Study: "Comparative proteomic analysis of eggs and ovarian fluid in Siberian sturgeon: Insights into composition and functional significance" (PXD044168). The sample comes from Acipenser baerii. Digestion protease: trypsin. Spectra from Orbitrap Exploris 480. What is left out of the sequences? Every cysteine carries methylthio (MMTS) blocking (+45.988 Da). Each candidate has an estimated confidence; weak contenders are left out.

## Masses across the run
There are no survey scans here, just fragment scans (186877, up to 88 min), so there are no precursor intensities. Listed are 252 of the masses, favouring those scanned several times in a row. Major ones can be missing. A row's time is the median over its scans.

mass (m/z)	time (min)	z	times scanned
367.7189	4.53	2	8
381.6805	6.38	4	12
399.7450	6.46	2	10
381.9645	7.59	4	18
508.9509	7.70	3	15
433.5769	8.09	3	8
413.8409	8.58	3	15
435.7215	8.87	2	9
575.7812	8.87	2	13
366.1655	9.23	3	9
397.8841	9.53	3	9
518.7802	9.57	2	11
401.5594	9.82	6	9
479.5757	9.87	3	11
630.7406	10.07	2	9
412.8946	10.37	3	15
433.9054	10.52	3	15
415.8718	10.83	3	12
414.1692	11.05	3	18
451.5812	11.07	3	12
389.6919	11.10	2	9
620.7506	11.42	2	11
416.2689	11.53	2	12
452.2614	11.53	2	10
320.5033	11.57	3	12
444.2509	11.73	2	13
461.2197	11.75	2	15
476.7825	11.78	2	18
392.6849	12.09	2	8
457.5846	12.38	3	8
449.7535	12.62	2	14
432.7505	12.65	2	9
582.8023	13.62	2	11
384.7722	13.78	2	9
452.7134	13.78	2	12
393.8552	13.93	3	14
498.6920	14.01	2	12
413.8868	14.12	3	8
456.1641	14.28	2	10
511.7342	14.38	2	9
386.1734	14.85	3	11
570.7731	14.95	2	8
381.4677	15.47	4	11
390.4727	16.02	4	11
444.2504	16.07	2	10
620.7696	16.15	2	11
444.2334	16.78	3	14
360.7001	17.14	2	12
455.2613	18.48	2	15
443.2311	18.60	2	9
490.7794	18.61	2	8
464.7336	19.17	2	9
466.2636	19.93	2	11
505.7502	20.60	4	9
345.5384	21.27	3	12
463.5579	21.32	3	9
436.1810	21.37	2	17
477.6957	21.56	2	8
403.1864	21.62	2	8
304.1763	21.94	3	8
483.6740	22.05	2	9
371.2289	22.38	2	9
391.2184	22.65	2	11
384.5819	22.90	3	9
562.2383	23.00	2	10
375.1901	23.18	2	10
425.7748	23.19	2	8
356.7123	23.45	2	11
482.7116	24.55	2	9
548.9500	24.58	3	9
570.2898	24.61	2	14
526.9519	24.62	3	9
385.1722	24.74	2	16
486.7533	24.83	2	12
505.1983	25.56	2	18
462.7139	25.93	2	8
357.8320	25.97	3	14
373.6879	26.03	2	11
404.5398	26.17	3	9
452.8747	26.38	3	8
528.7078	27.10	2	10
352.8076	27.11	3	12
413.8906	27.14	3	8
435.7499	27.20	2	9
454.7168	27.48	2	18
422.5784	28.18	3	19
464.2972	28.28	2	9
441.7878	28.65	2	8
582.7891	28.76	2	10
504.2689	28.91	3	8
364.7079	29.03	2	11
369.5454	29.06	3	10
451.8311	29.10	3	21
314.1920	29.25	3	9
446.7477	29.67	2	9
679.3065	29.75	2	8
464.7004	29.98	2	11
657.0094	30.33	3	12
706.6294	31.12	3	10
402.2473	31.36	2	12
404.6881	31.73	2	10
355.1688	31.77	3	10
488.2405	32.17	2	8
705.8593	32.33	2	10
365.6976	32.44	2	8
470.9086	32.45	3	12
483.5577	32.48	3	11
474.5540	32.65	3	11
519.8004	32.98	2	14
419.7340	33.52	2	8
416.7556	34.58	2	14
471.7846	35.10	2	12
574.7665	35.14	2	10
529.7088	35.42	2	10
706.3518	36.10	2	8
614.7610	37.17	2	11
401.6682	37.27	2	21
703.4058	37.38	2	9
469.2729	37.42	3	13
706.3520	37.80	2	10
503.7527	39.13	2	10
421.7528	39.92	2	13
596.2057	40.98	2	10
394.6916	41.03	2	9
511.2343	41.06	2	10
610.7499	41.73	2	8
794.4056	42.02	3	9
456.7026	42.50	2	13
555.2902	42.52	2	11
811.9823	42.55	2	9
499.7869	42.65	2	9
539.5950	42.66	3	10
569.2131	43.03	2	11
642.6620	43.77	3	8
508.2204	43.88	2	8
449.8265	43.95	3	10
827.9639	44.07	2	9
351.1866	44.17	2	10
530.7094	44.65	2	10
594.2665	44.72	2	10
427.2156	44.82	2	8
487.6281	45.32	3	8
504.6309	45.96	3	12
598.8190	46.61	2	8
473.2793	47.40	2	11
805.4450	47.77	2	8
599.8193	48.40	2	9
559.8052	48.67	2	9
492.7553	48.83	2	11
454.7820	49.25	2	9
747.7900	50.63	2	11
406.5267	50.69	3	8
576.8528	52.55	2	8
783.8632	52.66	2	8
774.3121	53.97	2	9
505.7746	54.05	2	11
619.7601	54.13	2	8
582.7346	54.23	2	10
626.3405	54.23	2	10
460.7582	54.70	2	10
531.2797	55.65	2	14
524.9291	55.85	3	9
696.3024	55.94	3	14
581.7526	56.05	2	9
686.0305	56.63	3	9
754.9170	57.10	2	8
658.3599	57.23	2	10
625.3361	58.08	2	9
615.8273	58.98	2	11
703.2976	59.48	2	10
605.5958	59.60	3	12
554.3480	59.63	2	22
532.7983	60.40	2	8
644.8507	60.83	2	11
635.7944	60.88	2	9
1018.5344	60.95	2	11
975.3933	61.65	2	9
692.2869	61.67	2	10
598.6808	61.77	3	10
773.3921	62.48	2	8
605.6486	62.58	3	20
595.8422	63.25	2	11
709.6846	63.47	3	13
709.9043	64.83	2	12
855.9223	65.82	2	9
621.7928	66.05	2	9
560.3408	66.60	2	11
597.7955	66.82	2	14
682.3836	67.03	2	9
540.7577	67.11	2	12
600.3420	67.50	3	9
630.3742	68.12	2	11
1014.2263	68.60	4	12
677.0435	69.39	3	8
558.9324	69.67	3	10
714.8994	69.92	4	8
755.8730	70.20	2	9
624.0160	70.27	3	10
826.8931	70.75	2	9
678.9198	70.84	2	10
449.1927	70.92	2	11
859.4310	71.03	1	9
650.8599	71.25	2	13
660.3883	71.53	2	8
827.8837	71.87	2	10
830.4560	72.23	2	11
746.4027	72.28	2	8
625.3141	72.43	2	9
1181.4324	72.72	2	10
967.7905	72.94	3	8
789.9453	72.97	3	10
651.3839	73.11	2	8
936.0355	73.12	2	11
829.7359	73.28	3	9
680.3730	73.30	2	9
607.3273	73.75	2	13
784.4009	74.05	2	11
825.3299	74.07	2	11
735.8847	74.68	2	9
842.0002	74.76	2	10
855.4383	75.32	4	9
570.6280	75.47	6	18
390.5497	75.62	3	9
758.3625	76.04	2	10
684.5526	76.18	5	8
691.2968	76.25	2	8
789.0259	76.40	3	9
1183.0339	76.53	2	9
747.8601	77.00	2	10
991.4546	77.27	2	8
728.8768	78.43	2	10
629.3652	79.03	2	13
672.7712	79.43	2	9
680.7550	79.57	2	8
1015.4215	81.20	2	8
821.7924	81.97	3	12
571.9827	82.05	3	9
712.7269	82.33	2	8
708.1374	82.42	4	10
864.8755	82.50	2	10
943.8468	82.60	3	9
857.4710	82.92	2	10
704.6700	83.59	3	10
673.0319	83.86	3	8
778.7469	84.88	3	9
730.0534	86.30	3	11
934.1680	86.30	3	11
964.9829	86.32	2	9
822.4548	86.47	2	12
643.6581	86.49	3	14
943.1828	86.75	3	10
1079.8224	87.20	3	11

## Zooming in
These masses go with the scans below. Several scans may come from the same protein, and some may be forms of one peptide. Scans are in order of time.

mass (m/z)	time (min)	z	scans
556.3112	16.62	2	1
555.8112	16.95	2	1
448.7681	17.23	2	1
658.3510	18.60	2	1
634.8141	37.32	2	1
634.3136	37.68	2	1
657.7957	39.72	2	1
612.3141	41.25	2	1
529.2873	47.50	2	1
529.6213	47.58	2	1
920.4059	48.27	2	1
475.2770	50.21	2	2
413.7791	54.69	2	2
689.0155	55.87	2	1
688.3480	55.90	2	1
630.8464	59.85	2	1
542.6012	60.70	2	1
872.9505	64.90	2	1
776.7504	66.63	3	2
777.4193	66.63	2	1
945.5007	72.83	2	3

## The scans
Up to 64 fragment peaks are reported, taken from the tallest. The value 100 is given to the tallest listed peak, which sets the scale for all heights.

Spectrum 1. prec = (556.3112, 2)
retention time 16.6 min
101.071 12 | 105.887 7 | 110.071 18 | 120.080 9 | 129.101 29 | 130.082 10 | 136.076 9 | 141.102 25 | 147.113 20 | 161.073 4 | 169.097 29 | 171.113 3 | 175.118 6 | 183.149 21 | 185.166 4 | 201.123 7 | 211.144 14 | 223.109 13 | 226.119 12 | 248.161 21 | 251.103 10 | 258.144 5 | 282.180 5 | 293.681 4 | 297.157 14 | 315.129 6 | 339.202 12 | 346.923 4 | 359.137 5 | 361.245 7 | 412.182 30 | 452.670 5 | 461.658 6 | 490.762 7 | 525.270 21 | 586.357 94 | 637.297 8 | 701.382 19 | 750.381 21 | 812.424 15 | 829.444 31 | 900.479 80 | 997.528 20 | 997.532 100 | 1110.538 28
Annotated peaks: y1 +K (147.113); y2 +T (248.161); y3 +I (361.245); y5 +PQ (586.357); y5++ (293.681); y6 +D (701.382); y7 +Q (829.444); y8 +A (900.479); y9 +P (997.532); b2 +LP (211.144); b3 +A (282.180); b5 +QD (525.270); b7 +PQ (750.381); y1-H2O (129.101); y7-NH3 (812.424); y9-NH3++ (490.762); a2 (183.149); internal PA-CO (141.102); internal PA (169.097); internal PQ (226.119); internal PAQ (297.157); internal AQD (315.129); internal PQI (339.202); internal PAQD (412.182); internal PAQDPQ (637.297); immonium Q (101.071)
Candidates:
* LPAQDPQITK at M+1 (0.99)
From: a variant or close relative of Cytochrome b-c1 complex subunit 2, mitochondrial (EOD39_11984, A0A444UMI5, Acipenser ruthenus)

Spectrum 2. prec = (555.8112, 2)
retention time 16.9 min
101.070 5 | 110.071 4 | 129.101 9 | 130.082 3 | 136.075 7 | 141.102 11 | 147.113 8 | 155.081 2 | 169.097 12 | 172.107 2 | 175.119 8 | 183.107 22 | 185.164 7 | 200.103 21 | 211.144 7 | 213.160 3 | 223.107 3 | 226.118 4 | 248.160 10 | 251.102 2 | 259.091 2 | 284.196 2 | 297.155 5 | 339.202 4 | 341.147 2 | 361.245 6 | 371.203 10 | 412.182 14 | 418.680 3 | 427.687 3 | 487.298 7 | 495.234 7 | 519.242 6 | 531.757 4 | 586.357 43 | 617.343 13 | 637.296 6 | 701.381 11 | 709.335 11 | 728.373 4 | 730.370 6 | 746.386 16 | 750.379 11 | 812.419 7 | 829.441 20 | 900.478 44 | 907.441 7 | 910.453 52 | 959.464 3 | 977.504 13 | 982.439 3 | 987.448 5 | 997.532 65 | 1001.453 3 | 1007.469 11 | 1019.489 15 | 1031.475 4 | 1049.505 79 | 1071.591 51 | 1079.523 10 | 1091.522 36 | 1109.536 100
Annotated peaks: y1 +K (147.113); y2 +T (248.160); y3 +I (361.245); y5 +PQ (586.357); y6 +D (701.381); y7 +Q (829.441); y8 +A (900.478); y9 +P (997.532); b2 +LP (211.144); b7 (750.379); y1-H2O (129.101); y7-NH3 (812.419); internal PAQ (297.155); internal PQI (339.202); internal QDP (341.147); internal PAQD (412.182); internal PAQDPQ (637.296); immonium Q (101.070)
Candidates:
* LPAQDPQITK (0.99)
From: a variant or close relative of Cytochrome b-c1 complex subunit 2, mitochondrial (EOD39_11984, A0A444UMI5, Acipenser ruthenus)

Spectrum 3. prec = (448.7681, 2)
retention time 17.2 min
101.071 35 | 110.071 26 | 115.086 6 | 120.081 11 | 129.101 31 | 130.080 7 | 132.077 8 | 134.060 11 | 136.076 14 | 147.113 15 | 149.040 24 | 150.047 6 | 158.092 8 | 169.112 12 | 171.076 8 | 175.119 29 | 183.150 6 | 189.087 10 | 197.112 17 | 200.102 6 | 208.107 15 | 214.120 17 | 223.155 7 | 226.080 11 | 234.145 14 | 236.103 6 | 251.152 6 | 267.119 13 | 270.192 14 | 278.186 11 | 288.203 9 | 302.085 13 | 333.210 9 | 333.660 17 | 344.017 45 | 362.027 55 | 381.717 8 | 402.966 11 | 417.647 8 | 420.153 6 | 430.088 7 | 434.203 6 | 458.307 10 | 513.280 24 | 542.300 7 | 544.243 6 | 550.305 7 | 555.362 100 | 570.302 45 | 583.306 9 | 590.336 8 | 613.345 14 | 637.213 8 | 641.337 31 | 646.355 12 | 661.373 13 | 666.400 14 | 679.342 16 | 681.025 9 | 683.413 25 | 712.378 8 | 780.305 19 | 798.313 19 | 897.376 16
Annotated peaks: y1 +R (175.119); y2 +L (288.203); y4 +AV (458.307); y5 +P (555.362); y5++ (278.186); y6 +Q (683.413); b2 +VN (214.120); y1-NH3 (158.092); y2-H2O (270.192); y6-NH3 (666.400); immonium Q (101.071)
Candidates:
* VNQPAVLR (0.85)
From: Serine-threonine kinase receptor-associated protein (EOD39_5119, A0A444UFE9, Acipenser ruthenus)

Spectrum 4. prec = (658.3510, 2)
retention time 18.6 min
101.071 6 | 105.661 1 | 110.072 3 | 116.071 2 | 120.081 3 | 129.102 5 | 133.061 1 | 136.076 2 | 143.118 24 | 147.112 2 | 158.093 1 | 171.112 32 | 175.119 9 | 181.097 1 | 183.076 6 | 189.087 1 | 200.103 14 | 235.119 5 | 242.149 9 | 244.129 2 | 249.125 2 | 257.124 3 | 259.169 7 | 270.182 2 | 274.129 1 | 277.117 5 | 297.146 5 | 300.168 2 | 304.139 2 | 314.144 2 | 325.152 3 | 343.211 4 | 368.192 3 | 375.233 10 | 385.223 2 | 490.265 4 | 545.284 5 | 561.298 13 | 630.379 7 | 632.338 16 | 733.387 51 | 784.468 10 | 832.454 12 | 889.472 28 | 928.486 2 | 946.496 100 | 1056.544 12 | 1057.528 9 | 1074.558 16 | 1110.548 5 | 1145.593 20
Annotated peaks: y1 +R (175.119); y3 +VT (375.233); y4 +D (490.265); y5 +A (561.298); y6 +A (632.338); y7 +T (733.387); y8 +V (832.454); y9 +G (889.472); y10 +G (946.496); y11 +Q (1074.558); y12 +A (1145.593); b2 +AV (171.112); b3 +A (242.149); y1-NH3 (158.093); y10-H2O (928.486); y11-H2O (1056.544); y11-NH3 (1057.528); a2 (143.118); internal AQ (200.103); internal TAA (244.129); internal AQG (257.124); internal AQGG (314.144); immonium Q (101.071)
Candidates:
* AVAQGGVTAADVTR (0.99)
From: Cytochrome b-c1 complex subunit 2, mitochondrial (EOD39_11984, A0A444UMI5, Acipenser ruthenus)

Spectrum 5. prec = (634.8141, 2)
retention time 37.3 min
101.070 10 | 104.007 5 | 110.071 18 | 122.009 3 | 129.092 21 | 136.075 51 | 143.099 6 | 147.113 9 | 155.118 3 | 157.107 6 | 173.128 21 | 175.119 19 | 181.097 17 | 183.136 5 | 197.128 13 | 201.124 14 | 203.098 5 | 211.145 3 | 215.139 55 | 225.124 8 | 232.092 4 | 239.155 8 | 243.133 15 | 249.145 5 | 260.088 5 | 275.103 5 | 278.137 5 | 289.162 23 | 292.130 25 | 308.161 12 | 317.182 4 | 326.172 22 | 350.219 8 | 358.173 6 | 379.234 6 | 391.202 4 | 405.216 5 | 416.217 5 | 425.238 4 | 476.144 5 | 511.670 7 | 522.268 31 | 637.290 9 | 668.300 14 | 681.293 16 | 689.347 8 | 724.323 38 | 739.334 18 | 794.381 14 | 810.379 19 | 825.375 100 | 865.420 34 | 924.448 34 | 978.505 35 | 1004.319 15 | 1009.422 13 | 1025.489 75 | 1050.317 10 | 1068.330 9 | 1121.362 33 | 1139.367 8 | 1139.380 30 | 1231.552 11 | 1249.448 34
Annotated peaks: y1 +R (175.119); y4 +FAE (522.268); y5 +D (637.290); y6 +S (724.323); y7 +T (825.375); y8 +V (924.448); y9 +T (1025.489); b2 +EI (243.133); y1-H2O (157.107); y3-NH3 (358.173); b2-H2O (225.124); b3-H2O (326.172); b4-H2O (425.238); a2 (215.139)
Candidates:
* EITVTSDFAER at M+1 (0.99)
From: Uncharacterized protein (AOXY_G36298, A0AAD8CG57, Acipenser oxyrinchus)

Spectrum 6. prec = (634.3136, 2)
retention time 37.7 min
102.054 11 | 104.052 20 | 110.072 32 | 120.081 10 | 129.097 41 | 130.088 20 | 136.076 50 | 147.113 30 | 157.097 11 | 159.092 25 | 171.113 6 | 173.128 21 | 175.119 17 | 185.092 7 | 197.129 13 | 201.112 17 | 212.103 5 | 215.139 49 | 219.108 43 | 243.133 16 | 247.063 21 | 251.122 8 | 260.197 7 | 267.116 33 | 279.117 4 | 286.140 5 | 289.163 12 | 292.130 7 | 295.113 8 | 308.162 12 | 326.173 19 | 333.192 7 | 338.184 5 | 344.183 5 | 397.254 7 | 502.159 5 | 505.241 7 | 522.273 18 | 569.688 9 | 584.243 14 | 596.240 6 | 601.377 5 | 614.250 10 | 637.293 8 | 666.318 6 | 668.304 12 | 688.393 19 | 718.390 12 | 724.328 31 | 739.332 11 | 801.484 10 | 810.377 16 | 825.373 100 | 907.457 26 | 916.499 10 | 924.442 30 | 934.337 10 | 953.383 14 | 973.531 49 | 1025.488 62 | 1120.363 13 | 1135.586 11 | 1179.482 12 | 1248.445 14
Annotated peaks: y1 +R (175.119); y4 +FAE (522.273); y5 +D (637.293); y6 +S (724.328); y7 +T (825.373); y8 +V (924.442); y9 +T (1025.488); b2 +EI (243.133); b3 +T (344.183); y4-NH3 (505.241); b3-H2O (326.173); a1 (102.054); a2 (215.139); immonium F (120.081)
Candidates:
* EITVTSDFAER (0.99)
From: Uncharacterized protein (AOXY_G36298, A0AAD8CG57, Acipenser oxyrinchus)

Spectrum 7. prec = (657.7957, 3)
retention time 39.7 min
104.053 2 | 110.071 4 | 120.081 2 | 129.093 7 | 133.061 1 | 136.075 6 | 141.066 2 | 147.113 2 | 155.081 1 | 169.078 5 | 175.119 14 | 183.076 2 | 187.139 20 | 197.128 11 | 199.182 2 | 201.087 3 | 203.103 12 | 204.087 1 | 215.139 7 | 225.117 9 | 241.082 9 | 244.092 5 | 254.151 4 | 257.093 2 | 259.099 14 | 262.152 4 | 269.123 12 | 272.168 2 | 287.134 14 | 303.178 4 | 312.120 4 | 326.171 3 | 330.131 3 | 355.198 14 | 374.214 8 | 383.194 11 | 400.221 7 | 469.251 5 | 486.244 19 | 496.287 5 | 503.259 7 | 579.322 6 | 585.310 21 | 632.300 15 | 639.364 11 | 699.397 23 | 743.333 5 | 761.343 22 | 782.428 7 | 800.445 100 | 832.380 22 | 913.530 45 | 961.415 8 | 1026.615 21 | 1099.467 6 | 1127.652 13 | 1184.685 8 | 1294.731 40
Annotated peaks: no ion series assigned
Candidates: none found

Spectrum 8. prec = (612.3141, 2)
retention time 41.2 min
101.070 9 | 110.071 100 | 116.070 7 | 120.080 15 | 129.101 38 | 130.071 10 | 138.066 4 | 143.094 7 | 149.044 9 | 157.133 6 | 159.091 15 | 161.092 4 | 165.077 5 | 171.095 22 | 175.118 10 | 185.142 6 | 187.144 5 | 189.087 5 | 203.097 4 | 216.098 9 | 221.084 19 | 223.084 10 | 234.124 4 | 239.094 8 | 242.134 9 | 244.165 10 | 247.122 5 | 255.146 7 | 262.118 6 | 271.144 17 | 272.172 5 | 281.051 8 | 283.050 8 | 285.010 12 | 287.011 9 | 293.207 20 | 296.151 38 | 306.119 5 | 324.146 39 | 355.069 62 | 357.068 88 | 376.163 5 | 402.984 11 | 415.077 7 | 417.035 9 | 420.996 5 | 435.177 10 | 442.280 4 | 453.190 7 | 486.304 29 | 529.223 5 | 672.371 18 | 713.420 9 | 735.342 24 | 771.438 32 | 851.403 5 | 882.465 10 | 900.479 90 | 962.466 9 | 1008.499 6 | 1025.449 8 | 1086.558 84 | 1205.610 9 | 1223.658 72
Annotated peaks: y1 +R (175.118); y2 +P (272.172); y4 +LT (486.304); y6 +AD (672.371); y7 +V (771.438); y8 +E (900.479); y9 +W (1086.558); b2 +HW (324.146); b3 +E (453.190); b7 (851.403); y2-NH3 (255.146); y8-H2O (882.465); b3-H2O (435.177); a2 (296.151); immonium H (110.071); immonium W (159.091)
Candidates:
* HWEVADLTPR (0.99)
From: Cytochrome b-c1 complex subunit 2, mitochondrial (EOD39_11984, A0A444UMI5, Acipenser ruthenus)

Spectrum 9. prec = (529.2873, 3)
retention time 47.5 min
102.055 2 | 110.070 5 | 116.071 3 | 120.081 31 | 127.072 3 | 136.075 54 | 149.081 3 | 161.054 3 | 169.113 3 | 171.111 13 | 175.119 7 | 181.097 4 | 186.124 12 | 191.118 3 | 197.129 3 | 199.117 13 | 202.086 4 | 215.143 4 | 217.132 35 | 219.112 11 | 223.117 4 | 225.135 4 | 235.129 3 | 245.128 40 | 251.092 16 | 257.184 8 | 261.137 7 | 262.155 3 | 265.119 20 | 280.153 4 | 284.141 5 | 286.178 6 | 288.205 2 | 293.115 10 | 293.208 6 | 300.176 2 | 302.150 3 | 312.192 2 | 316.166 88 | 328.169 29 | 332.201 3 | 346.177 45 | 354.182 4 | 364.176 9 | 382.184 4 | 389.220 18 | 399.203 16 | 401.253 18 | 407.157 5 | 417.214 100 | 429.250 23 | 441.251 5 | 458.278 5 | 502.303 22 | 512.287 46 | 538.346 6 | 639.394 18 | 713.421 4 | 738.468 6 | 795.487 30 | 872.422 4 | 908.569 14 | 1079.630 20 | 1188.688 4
Annotated peaks: y1 +R (175.119); y2 +L (288.205); y4 +HL (538.346); y5 +T (639.394); y6 +V (738.468); y7 +G (795.487); y8 +L (908.569); y10 +GN (1079.630); b2 +YE (293.115); b3 +N (407.157); a2 (265.119); immonium E (102.055); immonium H (110.070); immonium Y (136.075)
Candidates:
* YENVGNLGVTHLLR at M+1 (0.95)
From: Cytochrome b-c1 complex subunit 2, mitochondrial (EOD39_11984, A0A444UMI5, Acipenser ruthenus)

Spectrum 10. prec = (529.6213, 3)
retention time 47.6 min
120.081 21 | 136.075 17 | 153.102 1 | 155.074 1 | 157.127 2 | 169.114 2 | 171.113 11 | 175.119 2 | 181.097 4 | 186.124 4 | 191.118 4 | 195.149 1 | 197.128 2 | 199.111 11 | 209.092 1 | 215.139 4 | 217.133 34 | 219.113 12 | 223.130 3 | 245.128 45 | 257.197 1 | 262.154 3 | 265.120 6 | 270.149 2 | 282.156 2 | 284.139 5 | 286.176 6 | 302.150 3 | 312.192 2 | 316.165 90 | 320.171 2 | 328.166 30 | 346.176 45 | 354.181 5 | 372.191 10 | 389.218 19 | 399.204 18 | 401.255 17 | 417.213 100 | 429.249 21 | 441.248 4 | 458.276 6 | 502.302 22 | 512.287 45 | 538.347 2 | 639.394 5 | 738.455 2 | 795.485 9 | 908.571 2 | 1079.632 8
Annotated peaks: y1 +R (175.119); y4 +HLL (538.347); y5 +T (639.394); y7 +GV (795.485); y8 +L (908.571); y10 +GN (1079.632); a2 (265.120); immonium Y (136.075)
Candidates:
* YENVGNLGVTHLLR at M+2 (0.85)
From: Cytochrome b-c1 complex subunit 2, mitochondrial (EOD39_11984, A0A444UMI5, Acipenser ruthenus)

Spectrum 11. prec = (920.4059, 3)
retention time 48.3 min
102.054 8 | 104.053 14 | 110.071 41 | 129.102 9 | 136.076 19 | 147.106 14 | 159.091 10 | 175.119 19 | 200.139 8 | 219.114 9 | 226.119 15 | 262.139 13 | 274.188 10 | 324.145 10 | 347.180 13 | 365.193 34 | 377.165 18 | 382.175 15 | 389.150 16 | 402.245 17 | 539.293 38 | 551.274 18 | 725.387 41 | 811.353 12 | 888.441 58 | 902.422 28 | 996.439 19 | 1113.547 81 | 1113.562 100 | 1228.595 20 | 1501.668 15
Annotated peaks: y1 +R (175.119); y2 +V (274.188); y3 +Q (402.245); y5 +WH (725.387); y6 +Y (888.441); y8 +PQ (1113.562); y9 +D (1228.595); y12 +SGE (1501.668); b3 +NLH (365.193); b4 +W (551.274); b6 +ME (811.353); b8 +GQ (996.439); b3-H2O (347.180); a2 (200.139); internal PQ (226.119); internal HW (324.145); internal QME (389.150); immonium E (102.054); immonium M (104.053); immonium H (110.071); immonium Y (136.076); immonium W (159.091)
Candidates:
* NLHWMEGQMESGEDPQYWHQVR at M+2 (0.99)
From: Phospholipase B-like (EOD39_16255, A0A444V6J8, Acipenser ruthenus)

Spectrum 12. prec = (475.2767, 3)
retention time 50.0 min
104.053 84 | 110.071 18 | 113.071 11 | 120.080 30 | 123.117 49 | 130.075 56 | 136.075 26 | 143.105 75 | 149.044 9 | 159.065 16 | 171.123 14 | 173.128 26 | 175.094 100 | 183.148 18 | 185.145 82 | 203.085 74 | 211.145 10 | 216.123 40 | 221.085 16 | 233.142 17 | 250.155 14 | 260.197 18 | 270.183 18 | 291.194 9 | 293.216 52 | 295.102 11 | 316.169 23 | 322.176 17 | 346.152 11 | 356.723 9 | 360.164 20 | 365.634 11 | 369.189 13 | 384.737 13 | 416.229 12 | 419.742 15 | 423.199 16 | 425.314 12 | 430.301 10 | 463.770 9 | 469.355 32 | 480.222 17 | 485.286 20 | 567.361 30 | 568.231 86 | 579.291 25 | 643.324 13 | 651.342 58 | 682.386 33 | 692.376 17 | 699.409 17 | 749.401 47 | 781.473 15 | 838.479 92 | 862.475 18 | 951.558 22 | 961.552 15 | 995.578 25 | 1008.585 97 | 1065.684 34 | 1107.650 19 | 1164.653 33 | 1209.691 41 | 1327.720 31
Annotated peaks: y2 +LK (260.197); y4 +AV (430.301); y5 +H (567.361); y6 +D (682.386); y8 +GV (838.479); y8++ (419.742); y9 +L (951.558); y10 +G (1008.585); y11 +V (1107.650); b2 +MA (203.085); b3 +L (316.169); internal LVG (270.183); internal VDHA (423.199); immonium M (104.053); immonium H (110.071)
Candidates:
* MALVGLGVDHAVLK at M+1 (0.99)
From: Cytochrome b-c1 complex subunit 2, mitochondrial (EOD39_11984, A0A444UMI5, Acipenser ruthenus)

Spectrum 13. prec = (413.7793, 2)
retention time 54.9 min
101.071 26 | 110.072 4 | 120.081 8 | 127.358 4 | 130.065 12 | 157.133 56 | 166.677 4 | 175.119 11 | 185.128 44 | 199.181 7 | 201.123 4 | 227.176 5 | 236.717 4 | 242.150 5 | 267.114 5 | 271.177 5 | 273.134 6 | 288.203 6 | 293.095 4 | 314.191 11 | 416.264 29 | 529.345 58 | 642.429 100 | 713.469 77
Annotated peaks: y1 +R (175.119); y2 +L (288.203); y3 +Q (416.264); y4 +L (529.345); y5 +L (642.429); y6 +A (713.469); b2 +LA (185.128); y2-NH3 (271.177); a2 (157.133); internal LL-CO (199.181); internal LL (227.176); internal LQ (242.150); immonium Q (101.071)
Candidates:
* LALLQLR (0.99)
From: Phospholipase B-like (EOD39_16255, A0A444V6J8, Acipenser ruthenus)

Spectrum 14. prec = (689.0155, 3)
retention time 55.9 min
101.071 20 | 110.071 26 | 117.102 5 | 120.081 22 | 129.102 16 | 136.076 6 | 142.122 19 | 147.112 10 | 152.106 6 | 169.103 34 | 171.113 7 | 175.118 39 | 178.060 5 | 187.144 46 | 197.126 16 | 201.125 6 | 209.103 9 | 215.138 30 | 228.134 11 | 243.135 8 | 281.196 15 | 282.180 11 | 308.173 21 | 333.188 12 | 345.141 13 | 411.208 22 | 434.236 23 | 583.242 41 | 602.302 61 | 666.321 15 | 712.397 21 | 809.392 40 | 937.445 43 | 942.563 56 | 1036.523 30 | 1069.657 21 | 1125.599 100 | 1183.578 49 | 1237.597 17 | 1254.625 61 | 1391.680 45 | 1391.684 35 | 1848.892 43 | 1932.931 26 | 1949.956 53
Annotated peaks: y1 +R (175.118); y3 +SA (333.188); y4 +T (434.236); y7 +NNF (809.392); y8 +Q (937.445); y9 +V (1036.523); y10 +F (1183.578); y12 +HA (1391.680); y16 (1848.892); y17 +T (1949.956); b2 +IT (215.138); b11 (1254.625); y17-NH3 (1932.931); b2-H2O (197.126); b11-NH3 (1237.597); a2 (187.144); internal HA (209.103); internal VQ (228.134); internal SEQ (345.141); immonium Q (101.071); immonium H (110.071); immonium F (120.081)
Candidates:
* ITSEQLHAFVQNNFTSAR at M+2 (0.98)
From: Cytochrome b-c1 complex subunit 2, mitochondrial (EOD39_11984, A0A444UMI5, Acipenser ruthenus)

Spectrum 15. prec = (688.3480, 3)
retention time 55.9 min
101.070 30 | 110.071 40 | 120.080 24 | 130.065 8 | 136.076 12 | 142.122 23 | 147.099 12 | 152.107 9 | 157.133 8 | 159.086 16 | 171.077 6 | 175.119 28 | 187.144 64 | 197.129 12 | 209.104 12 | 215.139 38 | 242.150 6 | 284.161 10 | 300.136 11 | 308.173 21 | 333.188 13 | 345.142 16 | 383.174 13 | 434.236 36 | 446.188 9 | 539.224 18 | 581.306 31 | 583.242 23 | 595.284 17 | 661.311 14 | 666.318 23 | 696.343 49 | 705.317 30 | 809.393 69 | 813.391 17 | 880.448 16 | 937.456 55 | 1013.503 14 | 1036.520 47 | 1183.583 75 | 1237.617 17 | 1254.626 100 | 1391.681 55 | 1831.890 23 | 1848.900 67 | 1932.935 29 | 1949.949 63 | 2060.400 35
Annotated peaks: y1 +R (175.119); y3 +SA (333.188); y4 +T (434.236); y5 +F (581.306); y7 +NN (809.393); y8 +Q (937.456); y9 +V (1036.520); y10 +F (1183.583); y12 +HA (1391.681); y12++ (696.343); y16 (1848.900); y17 +T (1949.949); b2 +IT (215.139); b8 (880.448); y16-NH3 (1831.890); y17-NH3 (1932.935); b2-H2O (197.129); b3-H2O (284.161); b11-NH3 (1237.617); a2 (187.144); internal HA (209.104); internal QL (242.150); internal SEQ (345.142); internal TSEQ (446.188); immonium Q (101.070); immonium H (110.071); immonium F (120.080)
Candidates:
* ITSEQLHAFVQNNFTSAR (0.99)
From: Cytochrome b-c1 complex subunit 2, mitochondrial (EOD39_11984, A0A444UMI5, Acipenser ruthenus)

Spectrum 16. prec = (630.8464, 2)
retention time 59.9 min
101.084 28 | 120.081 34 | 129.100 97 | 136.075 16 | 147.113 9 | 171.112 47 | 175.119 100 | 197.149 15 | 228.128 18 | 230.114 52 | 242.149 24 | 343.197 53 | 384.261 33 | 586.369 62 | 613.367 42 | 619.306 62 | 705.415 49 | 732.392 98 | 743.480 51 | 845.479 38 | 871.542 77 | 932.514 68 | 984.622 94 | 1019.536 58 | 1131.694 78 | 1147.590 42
Annotated peaks: y1 +R (175.119); y5 (619.306); y6 +L (732.392); y7 +L (845.479); y8 +S (932.514); y9 +S (1019.536); y11 +GA (1147.590); b2 +LG (171.112); b3 +A (242.149)
Candidates:
* LGASSLLSDIER (0.99)
From: Serine-threonine kinase receptor-associated protein (EOD39_5119, A0A444UFE9, Acipenser ruthenus)

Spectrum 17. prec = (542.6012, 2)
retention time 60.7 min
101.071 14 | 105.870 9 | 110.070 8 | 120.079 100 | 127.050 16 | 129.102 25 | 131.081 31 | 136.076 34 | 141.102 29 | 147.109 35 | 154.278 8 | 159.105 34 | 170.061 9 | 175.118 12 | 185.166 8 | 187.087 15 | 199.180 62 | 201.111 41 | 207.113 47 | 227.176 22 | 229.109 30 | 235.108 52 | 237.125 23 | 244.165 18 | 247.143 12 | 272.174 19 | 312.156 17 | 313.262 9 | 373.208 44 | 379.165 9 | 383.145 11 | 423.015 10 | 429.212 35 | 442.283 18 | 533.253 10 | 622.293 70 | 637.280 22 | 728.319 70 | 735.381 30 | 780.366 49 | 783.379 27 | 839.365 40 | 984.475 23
Annotated peaks: no ion series assigned
Candidates: unassigned

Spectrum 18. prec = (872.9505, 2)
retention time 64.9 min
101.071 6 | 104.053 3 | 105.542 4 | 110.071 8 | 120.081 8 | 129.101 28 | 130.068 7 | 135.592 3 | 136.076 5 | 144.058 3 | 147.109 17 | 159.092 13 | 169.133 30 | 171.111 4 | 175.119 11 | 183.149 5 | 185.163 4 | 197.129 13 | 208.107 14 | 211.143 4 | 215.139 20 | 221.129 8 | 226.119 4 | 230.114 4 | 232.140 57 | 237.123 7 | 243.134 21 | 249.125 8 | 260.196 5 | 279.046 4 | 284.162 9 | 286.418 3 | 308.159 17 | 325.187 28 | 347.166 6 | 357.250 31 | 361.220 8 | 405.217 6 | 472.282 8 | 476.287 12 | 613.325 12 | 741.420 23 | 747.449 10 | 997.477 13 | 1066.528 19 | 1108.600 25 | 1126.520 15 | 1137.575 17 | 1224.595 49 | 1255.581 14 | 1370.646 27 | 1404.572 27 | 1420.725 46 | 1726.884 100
Annotated peaks: y2 +LK (260.196); y3 +P (357.250); y4 +D (472.282); y10 (1066.528); y11 +A (1137.575); y12 +S (1224.595); y14 +PV (1420.725); b2 +QP (226.119); b3 +V (325.187); y1-H2O (129.101); b2-H2O (208.107); b3-NH3 (308.159); b4-NH3 (405.217); b14-H2O (1370.646); a1 (101.071); internal SAA (230.114); internal PVS (284.162); immonium M (104.053); immonium F (120.081)
Candidates:
* QPVPVSAASMSAFDPLK (0.99)
From: Protein TFG (EOD39_11351, A0A662YSF1, Acipenser ruthenus)

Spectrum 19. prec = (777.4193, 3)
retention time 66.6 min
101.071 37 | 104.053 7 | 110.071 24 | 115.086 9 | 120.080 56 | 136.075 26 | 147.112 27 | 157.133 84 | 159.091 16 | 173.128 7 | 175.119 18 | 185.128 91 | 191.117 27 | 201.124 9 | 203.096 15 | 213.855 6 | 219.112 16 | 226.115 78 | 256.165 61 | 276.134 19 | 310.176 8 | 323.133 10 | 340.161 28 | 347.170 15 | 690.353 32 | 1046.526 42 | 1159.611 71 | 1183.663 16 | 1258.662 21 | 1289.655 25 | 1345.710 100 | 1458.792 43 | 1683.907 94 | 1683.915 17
Annotated peaks: y1 +K (147.112); y2 +Y (310.176); y6 (690.353); y9 +ENL (1046.526); y10 +L (1159.611); y12 +SV (1345.710); y13 +I (1458.792); y15 +PQ (1683.907); b2 +AL (185.128); b3 +A (256.165); a2 (157.133); internal IS-CO (173.128); internal AF-CO (191.117); internal IS (201.124); internal AF (219.112); internal FQ (276.134); internal QNP (340.161); internal AFQ (347.170); immonium Q (101.071); immonium H (110.071); immonium F (120.080); immonium Y (136.075)
Candidates:
* ALAFQNPQISVLENLHTAAYK at M+2 (0.98)
From: Cytochrome b-c1 complex subunit 2, mitochondrial (EOD39_11984, A0A444UMI5, Acipenser ruthenus)

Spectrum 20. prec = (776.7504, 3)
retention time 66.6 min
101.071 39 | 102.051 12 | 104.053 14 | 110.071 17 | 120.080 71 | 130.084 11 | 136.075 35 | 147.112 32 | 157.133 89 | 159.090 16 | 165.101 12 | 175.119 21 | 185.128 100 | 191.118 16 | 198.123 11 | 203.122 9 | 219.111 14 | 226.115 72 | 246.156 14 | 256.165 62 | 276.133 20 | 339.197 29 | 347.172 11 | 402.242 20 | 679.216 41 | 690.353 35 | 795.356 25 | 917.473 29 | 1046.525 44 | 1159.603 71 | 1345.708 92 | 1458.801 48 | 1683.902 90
Annotated peaks: y1 +K (147.112); y6 (690.353); y8 +NL (917.473); y9 +E (1046.525); y10 +L (1159.603); y12 +SV (1345.708); y13 +I (1458.801); y15 +PQ (1683.902); b2 +AL (185.128); b3 +A (256.165); a2 (157.133); internal AF-CO (191.118); internal AF (219.111); internal FQ (276.133); internal AFQ (347.172); immonium Q (101.071); immonium H (110.071); immonium F (120.080); immonium Y (136.075)
Candidates:
* ALAFQNPQISVLENLHTAAYK (0.99)
From: Cytochrome b-c1 complex subunit 2, mitochondrial (EOD39_11984, A0A444UMI5, Acipenser ruthenus)

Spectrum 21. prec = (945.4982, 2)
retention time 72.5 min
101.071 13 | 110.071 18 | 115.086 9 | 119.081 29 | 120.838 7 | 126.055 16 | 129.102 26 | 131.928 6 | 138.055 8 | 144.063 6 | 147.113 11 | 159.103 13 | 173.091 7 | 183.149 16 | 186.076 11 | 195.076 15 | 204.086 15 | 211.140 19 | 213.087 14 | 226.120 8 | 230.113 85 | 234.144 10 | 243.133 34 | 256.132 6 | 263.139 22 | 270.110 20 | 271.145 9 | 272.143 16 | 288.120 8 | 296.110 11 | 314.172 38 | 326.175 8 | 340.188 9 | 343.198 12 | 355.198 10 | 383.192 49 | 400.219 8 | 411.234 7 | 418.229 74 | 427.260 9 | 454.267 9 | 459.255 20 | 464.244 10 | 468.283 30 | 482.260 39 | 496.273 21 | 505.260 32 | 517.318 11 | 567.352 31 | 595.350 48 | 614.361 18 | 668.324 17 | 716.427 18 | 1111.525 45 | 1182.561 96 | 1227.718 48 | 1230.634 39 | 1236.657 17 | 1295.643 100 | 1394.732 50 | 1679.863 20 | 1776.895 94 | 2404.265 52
Annotated peaks: y1 +K (147.113); y2 +S (234.144); y4 +PS (418.229); y5 +S (505.260); y6 +Y (668.324); y10 (1111.525); y11 +A (1182.561); y12 +I (1295.643); y13 +V (1394.732); y16 +N(deam)GL (1679.863); y17 +P (1776.895); b2 +LP (211.140); b3 +N(deam) (326.175); b4 +G (383.192); b5 +L (496.273); b6 +V (595.350); y1-H2O (129.102); y4-H2O (400.219); a2 (183.149); a4 (355.198); a5 (468.283); a6 (567.352); internal PN(deam) (213.087); internal LE (243.133); internal PN(deam)G (270.110); internal PN(deam)GLV (482.260)
Candidates:
* LPN(deam)GLVIASLENYSPSSK (0.98)
From: Cytochrome b-c1 complex subunit 2, mitochondrial (EOD39_11984, A0A444UMI5, Acipenser ruthenus)

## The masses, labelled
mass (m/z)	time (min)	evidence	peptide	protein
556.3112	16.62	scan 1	LPAQDPQITK at M+1	a variant or close relative of Cytochrome b-c1 complex subunit 2, mitochondrial (A0A444UMI5)
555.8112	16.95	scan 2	LPAQDPQITK	a variant or close relative of Cytochrome b-c1 complex subunit 2, mitochondrial (A0A444UMI5)
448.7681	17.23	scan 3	VNQPAVLR	Serine-threonine kinase receptor-associated protein (A0A444UFE9)
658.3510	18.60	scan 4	AVAQGGVTAADVTR	Cytochrome b-c1 complex subunit 2, mitochondrial (A0A444UMI5)
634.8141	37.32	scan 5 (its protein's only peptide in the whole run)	EITVTSDFAER at M+1	Uncharacterized protein (A0AAD8CG57) (rests on one peptide)
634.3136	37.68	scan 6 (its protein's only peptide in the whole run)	EITVTSDFAER	Uncharacterized protein (A0AAD8CG57) (rests on one peptide)
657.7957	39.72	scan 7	unassigned	-
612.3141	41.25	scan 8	HWEVADLTPR	Cytochrome b-c1 complex subunit 2, mitochondrial (A0A444UMI5)
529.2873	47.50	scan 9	YENVGNLGVTHLLR at M+1	Cytochrome b-c1 complex subunit 2, mitochondrial (A0A444UMI5)
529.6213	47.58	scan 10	YENVGNLGVTHLLR at M+2	Cytochrome b-c1 complex subunit 2, mitochondrial (A0A444UMI5)
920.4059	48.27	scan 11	NLHWMEGQMESGEDPQYWHQVR at M+2	Phospholipase B-like (A0A444V6J8)
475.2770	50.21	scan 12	MALVGLGVDHAVLK at M+1	Cytochrome b-c1 complex subunit 2, mitochondrial (A0A444UMI5)
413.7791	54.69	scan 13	LALLQLR	Phospholipase B-like (A0A444V6J8)
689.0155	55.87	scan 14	ITSEQLHAFVQNNFTSAR at M+2	Cytochrome b-c1 complex subunit 2, mitochondrial (A0A444UMI5)
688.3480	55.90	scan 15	ITSEQLHAFVQNNFTSAR	Cytochrome b-c1 complex subunit 2, mitochondrial (A0A444UMI5)
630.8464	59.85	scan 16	LGASSLLSDIER	Serine-threonine kinase receptor-associated protein (A0A444UFE9)
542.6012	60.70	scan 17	unassigned	-
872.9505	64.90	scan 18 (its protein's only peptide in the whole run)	QPVPVSAASMSAFDPLK	Protein TFG (A0A662YSF1) (rests on one peptide)
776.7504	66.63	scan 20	ALAFQNPQISVLENLHTAAYK	Cytochrome b-c1 complex subunit 2, mitochondrial (A0A444UMI5)
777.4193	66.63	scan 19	ALAFQNPQISVLENLHTAAYK at M+2	Cytochrome b-c1 complex subunit 2, mitochondrial (A0A444UMI5)
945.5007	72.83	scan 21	LPN(deam)GLVIASLENYSPSSK	Cytochrome b-c1 complex subunit 2, mitochondrial (A0A444UMI5)

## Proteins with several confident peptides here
- Scans 1, 2, 4, 8, 9, 10, 12, 14, 15, 19, 20 and 21: 8 peptides of Cytochrome b-c1 complex subunit 2, mitochondrial (EOD39_11984, A0A444UMI5, Acipenser ruthenus) or of its close relatives.
- Scans 3 and 16: 2 peptides of Serine-threonine kinase receptor-associated protein (EOD39_5119, A0A444UFE9, Acipenser ruthenus). These scans cover residues 319-326 and 625-636 of its 643 residues.
- Scans 11 and 13: 2 peptides of Phospholipase B-like (EOD39_16255, A0A444V6J8, Acipenser ruthenus). These scans cover residues 33-61 of its 459 residues.